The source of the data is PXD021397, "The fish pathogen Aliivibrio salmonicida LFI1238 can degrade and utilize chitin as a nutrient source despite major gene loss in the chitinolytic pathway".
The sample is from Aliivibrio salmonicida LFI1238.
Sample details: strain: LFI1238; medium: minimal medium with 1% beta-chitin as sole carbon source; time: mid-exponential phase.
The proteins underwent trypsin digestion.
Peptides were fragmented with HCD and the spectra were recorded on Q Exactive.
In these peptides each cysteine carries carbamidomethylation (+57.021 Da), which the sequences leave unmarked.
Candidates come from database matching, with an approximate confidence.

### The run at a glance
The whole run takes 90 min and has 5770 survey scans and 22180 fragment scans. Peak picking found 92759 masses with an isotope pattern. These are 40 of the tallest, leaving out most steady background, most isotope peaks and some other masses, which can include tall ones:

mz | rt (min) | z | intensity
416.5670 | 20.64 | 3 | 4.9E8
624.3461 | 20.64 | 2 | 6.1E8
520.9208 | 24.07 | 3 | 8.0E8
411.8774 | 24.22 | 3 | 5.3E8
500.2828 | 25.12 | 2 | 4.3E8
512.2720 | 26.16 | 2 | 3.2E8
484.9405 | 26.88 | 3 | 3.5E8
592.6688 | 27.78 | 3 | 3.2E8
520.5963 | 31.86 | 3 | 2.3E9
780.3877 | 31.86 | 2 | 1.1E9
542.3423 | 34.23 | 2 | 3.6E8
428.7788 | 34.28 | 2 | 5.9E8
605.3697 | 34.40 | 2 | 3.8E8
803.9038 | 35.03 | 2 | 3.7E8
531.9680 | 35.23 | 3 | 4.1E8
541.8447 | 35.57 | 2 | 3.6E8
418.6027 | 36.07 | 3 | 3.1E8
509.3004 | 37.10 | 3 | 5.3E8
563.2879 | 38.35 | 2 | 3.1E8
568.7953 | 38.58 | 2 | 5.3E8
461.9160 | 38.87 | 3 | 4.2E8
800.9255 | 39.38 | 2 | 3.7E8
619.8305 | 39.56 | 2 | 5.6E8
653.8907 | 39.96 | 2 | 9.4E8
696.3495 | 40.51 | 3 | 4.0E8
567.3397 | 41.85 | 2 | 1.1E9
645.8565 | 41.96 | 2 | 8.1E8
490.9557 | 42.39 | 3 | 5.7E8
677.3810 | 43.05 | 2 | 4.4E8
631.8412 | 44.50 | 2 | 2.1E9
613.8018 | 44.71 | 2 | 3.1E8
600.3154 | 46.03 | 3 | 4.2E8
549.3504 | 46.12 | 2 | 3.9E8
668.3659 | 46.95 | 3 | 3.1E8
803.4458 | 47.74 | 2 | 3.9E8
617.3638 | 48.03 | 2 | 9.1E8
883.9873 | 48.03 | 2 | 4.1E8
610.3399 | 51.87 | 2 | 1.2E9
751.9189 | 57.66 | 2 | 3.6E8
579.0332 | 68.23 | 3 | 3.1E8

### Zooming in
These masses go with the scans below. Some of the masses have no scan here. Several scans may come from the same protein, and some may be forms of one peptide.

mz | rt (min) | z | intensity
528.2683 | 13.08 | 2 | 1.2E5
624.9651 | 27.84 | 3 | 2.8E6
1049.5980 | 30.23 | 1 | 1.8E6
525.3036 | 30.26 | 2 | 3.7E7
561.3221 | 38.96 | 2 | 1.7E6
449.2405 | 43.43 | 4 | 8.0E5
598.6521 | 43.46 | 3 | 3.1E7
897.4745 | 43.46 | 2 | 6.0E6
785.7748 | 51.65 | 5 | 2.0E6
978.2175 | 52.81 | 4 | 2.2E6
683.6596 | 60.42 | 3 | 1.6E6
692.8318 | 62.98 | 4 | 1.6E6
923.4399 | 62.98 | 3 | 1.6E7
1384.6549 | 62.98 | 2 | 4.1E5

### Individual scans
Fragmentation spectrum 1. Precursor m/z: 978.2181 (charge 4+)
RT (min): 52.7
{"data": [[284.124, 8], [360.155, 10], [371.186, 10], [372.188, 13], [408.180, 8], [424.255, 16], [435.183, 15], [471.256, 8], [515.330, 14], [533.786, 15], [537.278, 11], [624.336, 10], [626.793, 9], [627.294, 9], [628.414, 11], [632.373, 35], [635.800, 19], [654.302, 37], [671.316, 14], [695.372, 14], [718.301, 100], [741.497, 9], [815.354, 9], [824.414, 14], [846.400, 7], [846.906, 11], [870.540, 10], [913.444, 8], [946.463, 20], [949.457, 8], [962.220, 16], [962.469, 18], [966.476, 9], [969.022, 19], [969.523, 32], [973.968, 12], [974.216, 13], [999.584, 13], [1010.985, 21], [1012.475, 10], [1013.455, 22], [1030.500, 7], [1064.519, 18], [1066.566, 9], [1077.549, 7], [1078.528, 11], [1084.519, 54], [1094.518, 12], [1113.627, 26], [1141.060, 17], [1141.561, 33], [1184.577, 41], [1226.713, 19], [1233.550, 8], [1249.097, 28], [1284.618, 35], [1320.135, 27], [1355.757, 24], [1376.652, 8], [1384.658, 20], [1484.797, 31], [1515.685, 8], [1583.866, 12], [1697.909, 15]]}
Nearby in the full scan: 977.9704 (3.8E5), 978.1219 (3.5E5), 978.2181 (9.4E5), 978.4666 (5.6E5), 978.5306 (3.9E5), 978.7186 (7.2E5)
Likeliest peptide: M(ox)MRPGEPPTKEAAESLFESLFFSEDRYDLSTVGR via the M+1 peak [toss-up] / MM(ox)RPGEPPTKEAAESLFESLFFSEDRYDLSTVGR via the M+1 peak [toss-up]
Positional isomers that this scan does not fully resolve.
Peaks accounted for, assuming the first: 718.301 (b6); 1084.519 (y18^2); 1184.577 (y20^2); 654.302 (b6-CH4SO); 1284.618 (y22^2); 632.373 (y6); 1141.561 (y19^2 13C); 1249.097 (y21^2); 1320.135 (y23^2); 1013.455 (b9); 1010.985 (y17^2); 1384.658 (y24^2); 946.463 (y16^2); 635.800 (b11^2); 1064.519 (y28^3); 1141.060 (y19^2); 424.255 (int(PPTK)); 435.183 (b3); 533.786 (y9^2); 671.316 (b12^2); 846.906 (y14^2 13C); 624.336 (int(PPTKEA)); 371.186 (b3-CH4SO); 1066.566 (y9); 815.354 (b7); 627.294 (b11-H2O^2 13C); 626.793 (b11-H2O^2); 284.124 (int(PGE)); 949.457 (b9-CH4SO); 408.180 (b7^2); 846.400 (y14^2); 1077.549 (b10-CH4SO)

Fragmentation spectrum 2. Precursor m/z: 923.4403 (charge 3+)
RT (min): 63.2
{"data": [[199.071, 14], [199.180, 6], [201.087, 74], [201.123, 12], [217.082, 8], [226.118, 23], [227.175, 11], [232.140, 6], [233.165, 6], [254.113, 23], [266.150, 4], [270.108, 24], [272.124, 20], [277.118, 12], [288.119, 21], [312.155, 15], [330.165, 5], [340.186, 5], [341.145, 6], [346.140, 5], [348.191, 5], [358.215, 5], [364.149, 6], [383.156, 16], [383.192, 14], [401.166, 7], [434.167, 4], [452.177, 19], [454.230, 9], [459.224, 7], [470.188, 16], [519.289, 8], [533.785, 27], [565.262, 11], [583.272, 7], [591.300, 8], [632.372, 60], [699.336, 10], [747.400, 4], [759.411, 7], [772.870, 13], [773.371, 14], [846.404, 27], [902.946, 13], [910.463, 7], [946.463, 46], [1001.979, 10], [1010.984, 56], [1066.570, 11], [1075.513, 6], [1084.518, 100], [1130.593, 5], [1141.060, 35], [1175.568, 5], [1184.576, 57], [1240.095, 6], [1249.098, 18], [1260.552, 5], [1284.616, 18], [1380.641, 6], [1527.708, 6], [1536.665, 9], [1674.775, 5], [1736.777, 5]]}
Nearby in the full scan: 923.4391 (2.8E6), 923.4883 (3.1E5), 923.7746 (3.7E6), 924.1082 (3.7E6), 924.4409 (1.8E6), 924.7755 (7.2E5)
Likeliest peptide: EAAESLFESLFFSEDRYDLSTVGR [near certain]
Peaks accounted for: 1084.518 (y18^2); 201.087 (b2); 632.372 (y6); 1184.576 (y20^2); 1010.984 (y17^2); 946.463 (y16^2); 1141.060 (y19^2); 533.785 (y9^2); 846.404 (y14^2); 270.108 (int(AES-H2O)); 254.113 (b3-H2O); 288.119 (int(AES)); 272.124 (b3); 1249.098 (y21^2); 1284.616 (y22^2); 383.156 (b4-H2O); 470.188 (b5-H2O); 312.155 (int(ESL-H2O)); 773.371 (y13^2 13C); 199.071 (int(ES-H2O)); 902.946 (y15^2); 772.870 (y13^2); 201.123 (int(SL)); 277.118 (int(FE)); 1066.570 (y9); 1001.979 (y17-H2O^2); 699.336 (y12^2); 591.300 (y10^2); 217.082 (int(ES)); 519.289 (y5); 910.463 (y8); 401.166 (b4); 583.272 (b6-H2O); 364.149 (int(FES)); 232.140 (y2); 1527.708 (y13-NH3); 1075.513 (y18-H2O^2); 1380.641 (y12-NH3); 1240.095 (y21-H2O^2); 1175.568 (y20-H2O^2); 346.140 (int(FES-H2O)); 348.191 (int(SLF)); 1674.775 (y14-NH3); 330.165 (int(ESL)); 747.400 (y7)

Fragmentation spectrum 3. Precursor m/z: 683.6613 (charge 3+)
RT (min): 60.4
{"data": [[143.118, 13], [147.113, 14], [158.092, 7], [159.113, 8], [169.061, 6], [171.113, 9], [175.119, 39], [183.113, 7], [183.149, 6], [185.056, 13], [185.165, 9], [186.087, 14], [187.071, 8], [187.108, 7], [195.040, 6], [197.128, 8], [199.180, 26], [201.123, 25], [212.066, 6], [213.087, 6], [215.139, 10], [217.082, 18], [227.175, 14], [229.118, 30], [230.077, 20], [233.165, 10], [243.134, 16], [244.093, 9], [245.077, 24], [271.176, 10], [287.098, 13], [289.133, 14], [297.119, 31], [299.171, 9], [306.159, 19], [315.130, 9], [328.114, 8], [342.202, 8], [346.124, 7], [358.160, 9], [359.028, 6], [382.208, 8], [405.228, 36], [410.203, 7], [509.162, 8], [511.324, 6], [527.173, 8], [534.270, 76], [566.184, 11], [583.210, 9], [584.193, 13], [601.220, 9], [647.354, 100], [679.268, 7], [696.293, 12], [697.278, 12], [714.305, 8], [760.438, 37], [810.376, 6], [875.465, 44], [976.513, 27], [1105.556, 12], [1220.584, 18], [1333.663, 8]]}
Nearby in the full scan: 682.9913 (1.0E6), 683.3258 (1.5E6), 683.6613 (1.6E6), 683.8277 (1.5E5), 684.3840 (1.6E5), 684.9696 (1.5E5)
Likeliest peptide: DNGEGAGILDETDIIEVMR via the M+2 peak [near certain]
Peaks accounted for: 647.354 (y5); 534.270 (y4); 875.465 (y7); 175.119 (y1); 760.438 (y6); 405.228 (y3); 229.118 (int(LD)); 976.513 (y8); 199.180 (int(IL-CO)); 201.123 (int(LD-CO)); 245.077 (int(DE)); 230.077 (b2); 306.159 (y2); 217.082 (int(TD)); 1220.584 (y10); 243.134 (int(IE)); 227.175 (int(IL)); 289.133 (y2-NH3); 186.087 (int(GAG)); 584.193 (b7-NH3); 143.118 (int(GI-CO)); 287.098 (b3); 1105.556 (y9); 697.278 (b8-NH3); 696.293 (b8-H2O); 215.139 (int(IE-CO)); 299.171 (int(GAGI)); 315.130 (int(GEGA)); 244.093 (int(GEG)); 171.113 (int(GI)); 601.220 (b7); 358.160 (int(LDE)); 583.210 (b7-H2O); 342.202 (int(ILD)); 1333.663 (y11); 328.114 (int(DET-H2O)); 187.071 (int(GE)); 527.173 (b6-NH3); 714.305 (b8); 158.092 (y1-NH3); 346.124 (int(DET)); 212.066 (b2-H2O); 169.061 (int(GE-H2O))

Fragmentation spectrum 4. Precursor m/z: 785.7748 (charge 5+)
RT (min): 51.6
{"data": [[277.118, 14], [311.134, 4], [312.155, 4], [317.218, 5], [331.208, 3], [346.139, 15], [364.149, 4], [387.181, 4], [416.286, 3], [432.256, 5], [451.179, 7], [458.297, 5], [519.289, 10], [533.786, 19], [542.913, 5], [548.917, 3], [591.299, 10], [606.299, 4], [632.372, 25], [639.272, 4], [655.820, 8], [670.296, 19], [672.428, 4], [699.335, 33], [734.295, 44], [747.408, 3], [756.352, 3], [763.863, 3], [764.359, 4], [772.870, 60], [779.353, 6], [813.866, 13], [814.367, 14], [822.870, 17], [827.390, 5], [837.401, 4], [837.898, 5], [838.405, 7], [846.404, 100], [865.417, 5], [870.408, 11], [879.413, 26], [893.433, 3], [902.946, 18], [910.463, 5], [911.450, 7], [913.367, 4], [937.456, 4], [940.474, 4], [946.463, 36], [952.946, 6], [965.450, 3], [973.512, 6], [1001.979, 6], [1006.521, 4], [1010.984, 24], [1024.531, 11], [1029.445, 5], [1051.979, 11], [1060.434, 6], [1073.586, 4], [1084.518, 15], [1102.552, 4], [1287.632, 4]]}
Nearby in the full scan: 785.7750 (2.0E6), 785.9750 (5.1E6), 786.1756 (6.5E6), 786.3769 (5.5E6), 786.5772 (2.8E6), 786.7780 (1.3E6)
Compared with scan 2, this peptide measures about 1156.54 Da heavier. Recurring here: scan 2's y10^2, y12^2, y13^2, y14^2, y15^2, y16^2, y17^2 and y18^2.
Likeliest peptide: M(ox)M(ox)RPGEPPTKEAAESLFESLFFSEDRYDLSTVGR [near certain]
Peaks accounted for: 846.404 (y14^2); 772.870 (y13^2); 734.295 (b6); 946.463 (y16^2); 699.335 (y12^2); 879.413 (b16^2); 632.372 (y6); 1010.984 (y17^2); 533.786 (y9^2); 670.296 (b6-CH4SO); 902.946 (y15^2); 822.870 (b15^2); 346.139 (int(FES-H2O)); 1084.518 (y18^2); 814.367 (b15-H2O^2 13C); 277.118 (int(FE)); 813.866 (b15-H2O^2); 1051.979 (b19-H2O^2); 870.408 (b16-H2O^2); 591.299 (y10^2); 519.289 (y5); 655.820 (y11^2); 451.179 (b3); 838.405 (y14-NH3^2 13C); 779.353 (b14^2); 1001.979 (y17-H2O^2); 952.946 (b17^2); 837.898 (y14-NH3^2); 910.463 (y8); 1029.445 (b9); 432.256 (y4); 364.149 (int(FES)); 837.401 (y14-H2O^2); 764.359 (y13-NH3^2); 387.181 (b3-CH4SO); 937.456 (y16-H2O^2); 965.450 (b9-CH4SO); 331.208 (y3); 548.917 (b15^3); 893.433 (y8-NH3); 763.863 (y13-H2O^2)

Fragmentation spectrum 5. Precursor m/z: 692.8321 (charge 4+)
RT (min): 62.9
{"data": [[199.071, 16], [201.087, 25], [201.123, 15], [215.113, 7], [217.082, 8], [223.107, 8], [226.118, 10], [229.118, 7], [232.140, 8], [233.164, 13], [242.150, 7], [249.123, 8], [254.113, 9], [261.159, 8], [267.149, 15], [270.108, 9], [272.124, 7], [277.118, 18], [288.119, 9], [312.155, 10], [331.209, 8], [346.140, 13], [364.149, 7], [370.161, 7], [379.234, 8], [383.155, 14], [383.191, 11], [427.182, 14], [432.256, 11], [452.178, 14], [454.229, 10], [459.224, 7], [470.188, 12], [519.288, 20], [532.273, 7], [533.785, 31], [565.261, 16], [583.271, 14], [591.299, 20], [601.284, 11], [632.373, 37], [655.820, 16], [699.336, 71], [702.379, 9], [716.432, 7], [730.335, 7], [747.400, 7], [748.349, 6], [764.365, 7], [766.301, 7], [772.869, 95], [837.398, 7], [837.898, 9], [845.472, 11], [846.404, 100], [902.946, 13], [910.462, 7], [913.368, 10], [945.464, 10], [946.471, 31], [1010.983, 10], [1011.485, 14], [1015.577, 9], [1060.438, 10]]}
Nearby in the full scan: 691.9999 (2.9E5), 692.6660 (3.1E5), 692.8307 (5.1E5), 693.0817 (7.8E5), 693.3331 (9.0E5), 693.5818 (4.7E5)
Same neutral mass as scan 2, at another charge and at about the same time. The peaks in common include scan 2's y8, y9^2, y10^2, y12^2, y13^2, y14^2, y15^2 and y17^2.
Likeliest peptide: EAAESLFESLFFSEDRYDLSTVGR [near certain]
Peaks accounted for: 846.404 (y14^2); 772.869 (y13^2); 699.336 (y12^2); 632.373 (y6); 533.785 (y9^2); 201.087 (b2); 519.288 (y5); 591.299 (y10^2); 277.118 (int(FE)); 655.820 (y11^2); 199.071 (int(ES-H2O)); 201.123 (int(SL)); 583.271 (b6-H2O); 1011.485 (y17^2 13C); 383.155 (b4-H2O); 346.140 (int(FES-H2O)); 902.946 (y15^2); 233.164 (int(LF-CO)); 470.188 (b5-H2O); 432.256 (y4); 601.284 (b6); 1010.983 (y17^2); 254.113 (b3-H2O); 288.119 (int(AES)); 270.108 (int(AES-H2O)); 837.898 (y14-NH3^2); 217.082 (int(ES)); 232.140 (y2); 261.159 (int(LF)); 331.209 (y3); 249.123 (int(FE-CO)); 910.462 (y8); 730.335 (b7-H2O); 215.113 (y2-NH3); 272.124 (b3); 364.149 (int(FES)); 837.398 (y14-H2O^2); 747.400 (y7); 229.118 (int(DL)); 748.349 (b7)

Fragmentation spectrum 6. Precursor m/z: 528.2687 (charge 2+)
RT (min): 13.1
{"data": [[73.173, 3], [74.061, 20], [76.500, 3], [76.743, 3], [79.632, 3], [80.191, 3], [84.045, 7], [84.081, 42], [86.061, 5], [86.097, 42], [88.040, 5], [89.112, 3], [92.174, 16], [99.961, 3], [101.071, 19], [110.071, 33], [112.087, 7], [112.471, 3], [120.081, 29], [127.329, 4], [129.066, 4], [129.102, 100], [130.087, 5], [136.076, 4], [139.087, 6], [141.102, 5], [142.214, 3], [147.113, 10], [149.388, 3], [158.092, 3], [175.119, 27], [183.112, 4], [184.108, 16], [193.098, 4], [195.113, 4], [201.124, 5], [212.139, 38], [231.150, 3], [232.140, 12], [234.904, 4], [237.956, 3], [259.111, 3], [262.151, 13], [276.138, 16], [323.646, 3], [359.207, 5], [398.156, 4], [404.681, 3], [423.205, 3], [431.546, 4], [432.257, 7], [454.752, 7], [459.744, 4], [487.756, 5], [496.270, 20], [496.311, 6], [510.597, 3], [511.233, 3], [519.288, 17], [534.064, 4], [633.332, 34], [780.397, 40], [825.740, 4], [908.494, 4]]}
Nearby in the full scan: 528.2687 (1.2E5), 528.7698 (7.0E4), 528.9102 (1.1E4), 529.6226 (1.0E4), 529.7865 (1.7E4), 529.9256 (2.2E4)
Likeliest peptide: M(ox)KFNSSIGR [near certain]
Peaks accounted for: 84.081 (imm K-NH3); 86.097 (imm L/I); 780.397 (y7); 212.139 (b2-CH4SO); 633.332 (y6); 120.081 (imm F); 175.119 (y1); 496.270 (prec-CH4SO^2); 519.288 (y5); 276.138 (b2); 232.140 (y2); 112.087 (imm R-NH3); 432.257 (y4); 454.752 (y8^2); 359.207 (b3-CH4SO); 908.494 (y8); 423.205 (b3); 158.092 (y1-NH3); 259.111 (b2-NH3)

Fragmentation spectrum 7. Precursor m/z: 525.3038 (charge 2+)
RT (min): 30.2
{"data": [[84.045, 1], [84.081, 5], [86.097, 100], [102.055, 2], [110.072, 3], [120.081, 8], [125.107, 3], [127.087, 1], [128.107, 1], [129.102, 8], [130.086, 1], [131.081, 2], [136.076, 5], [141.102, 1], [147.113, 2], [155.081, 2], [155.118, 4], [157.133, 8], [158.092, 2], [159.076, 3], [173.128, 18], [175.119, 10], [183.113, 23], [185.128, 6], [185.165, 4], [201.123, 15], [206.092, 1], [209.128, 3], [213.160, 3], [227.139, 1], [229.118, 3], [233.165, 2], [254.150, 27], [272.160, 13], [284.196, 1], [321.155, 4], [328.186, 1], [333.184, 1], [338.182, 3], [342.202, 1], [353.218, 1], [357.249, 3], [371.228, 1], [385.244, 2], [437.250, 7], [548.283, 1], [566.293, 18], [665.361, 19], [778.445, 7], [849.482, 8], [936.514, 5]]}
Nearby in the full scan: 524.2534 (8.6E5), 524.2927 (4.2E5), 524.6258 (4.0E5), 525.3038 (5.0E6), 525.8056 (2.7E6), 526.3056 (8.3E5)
Likeliest peptide: LSALVEVYR [near certain]
Peaks accounted for: 86.097 (imm L/I); 254.150 (b3-H2O); 183.113 (b2-H2O); 665.361 (y5); 173.128 (a2); 566.293 (y4); 201.123 (b2); 272.160 (b3); 175.119 (y1); 157.133 (int(AL-CO)); 849.482 (y7); 778.445 (y6); 437.250 (y3); 185.128 (int(AL)); 136.076 (imm Y); 936.514 (y8); 321.155 (y2-NH3); 185.165 (int(LV-CO)); 338.182 (y2); 357.249 (a4); 229.118 (int(VE)); 159.076 (int(SA)); 213.160 (int(LV)); 131.081 (int(SA-CO)); 385.244 (b4); 158.092 (y1-NH3); 102.055 (imm E); 371.228 (int(SALV)); 333.184 (y5^2); 84.045 (imm E-H2O); 284.196 (int(ALV)); 548.283 (y4-H2O); 328.186 (int(VEV)); 342.202 (int(LVE))

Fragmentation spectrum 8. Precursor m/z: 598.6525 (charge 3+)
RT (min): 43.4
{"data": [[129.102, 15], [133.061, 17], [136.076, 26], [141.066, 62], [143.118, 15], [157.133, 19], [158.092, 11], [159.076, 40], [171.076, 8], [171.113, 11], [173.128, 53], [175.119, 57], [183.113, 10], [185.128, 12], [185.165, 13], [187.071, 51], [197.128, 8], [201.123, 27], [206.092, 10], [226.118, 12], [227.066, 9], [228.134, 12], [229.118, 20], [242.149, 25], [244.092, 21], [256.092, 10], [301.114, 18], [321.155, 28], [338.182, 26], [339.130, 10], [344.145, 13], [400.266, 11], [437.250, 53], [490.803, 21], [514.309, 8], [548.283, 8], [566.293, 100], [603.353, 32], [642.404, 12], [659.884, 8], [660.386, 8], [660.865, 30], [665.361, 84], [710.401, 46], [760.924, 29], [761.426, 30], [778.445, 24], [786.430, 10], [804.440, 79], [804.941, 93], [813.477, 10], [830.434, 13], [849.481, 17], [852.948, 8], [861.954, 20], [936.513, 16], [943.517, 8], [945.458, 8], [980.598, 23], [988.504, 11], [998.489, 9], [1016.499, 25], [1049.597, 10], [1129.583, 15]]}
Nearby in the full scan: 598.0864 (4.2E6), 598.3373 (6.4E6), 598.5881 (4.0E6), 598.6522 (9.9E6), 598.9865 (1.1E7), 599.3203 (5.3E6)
Relative to scan 7, the neutral mass is about 744.34 Da heavier. The peaks in common include that scan's y1, y2, y3, y4, y5, y6, y7 and y8. Shifted by that mass: scan 7's b2 to 945.458 (b9 here), b3 to 1016.499 (b10 here), b4 to 1129.583 (b11 here).
Likeliest peptide: ADSTVDRLSALVEVYR [near certain]
Peaks accounted for: 566.293 (y4); 804.941 (y14^2 13C); 665.361 (y5); 804.440 (y14^2); 175.119 (y1); 437.250 (y3); 173.128 (int(TV-CO)); 187.071 (b2); 710.401 (y12^2); 159.076 (a2); 603.353 (y10^2); 660.865 (y11^2); 761.426 (y6-NH3); 760.924 (y13^2); 321.155 (y2-NH3); 201.123 (int(TV)); 338.182 (y2); 136.076 (imm Y); 1016.499 (b10); 778.445 (y6); 229.118 (int(VE)); 861.954 (y15^2); 157.133 (int(AL-CO)); 849.481 (y7); 936.513 (y8); 1129.583 (b11); 185.128 (int(AL)); 158.092 (y1-NH3); 988.504 (a10); 183.113 (int(TV-H2O)); 256.092 (b3-H2O); 1049.597 (y9); 998.489 (b10-H2O); 548.283 (y4-H2O); 945.458 (b9); 852.948 (y15-H2O^2)

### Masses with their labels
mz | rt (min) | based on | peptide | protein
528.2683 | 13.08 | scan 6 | M(ox)KFNSSIGR | rpoB
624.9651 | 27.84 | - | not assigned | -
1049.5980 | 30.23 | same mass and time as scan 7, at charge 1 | LSALVEVYR | rpoB
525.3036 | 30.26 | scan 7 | LSALVEVYR | rpoB
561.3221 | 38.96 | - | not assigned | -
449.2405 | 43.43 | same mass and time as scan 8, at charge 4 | ADSTVDRLSALVEVYR | rpoB
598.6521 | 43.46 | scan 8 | ADSTVDRLSALVEVYR | rpoB
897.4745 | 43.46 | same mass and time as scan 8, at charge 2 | ADSTVDRLSALVEVYR | rpoB
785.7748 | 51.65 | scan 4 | M(ox)M(ox)RPGEPPTKEAAESLFESLFFSEDRYDLSTVGR | rpoB
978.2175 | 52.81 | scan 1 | M(ox)MRPGEPPTKEAAESLFESLFFSEDRYDLSTVGR via the M+1 peak (site uncertain) | rpoB
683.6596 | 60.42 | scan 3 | DNGEGAGILDETDIIEVMR via the M+2 peak | rpoB
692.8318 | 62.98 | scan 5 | EAAESLFESLFFSEDRYDLSTVGR | rpoB
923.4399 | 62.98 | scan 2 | EAAESLFESLFFSEDRYDLSTVGR | rpoB
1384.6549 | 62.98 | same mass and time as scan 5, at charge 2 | EAAESLFESLFFSEDRYDLSTVGR | rpoB

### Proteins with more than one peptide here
- Scans 1, 2, 3, 4, 5, 6, 7 and 8: 6 peptides of DNA-directed RNA polymerase subunit beta (rpoB, B6ENR3). These scans cover residues 353-430 of its 1342 residues.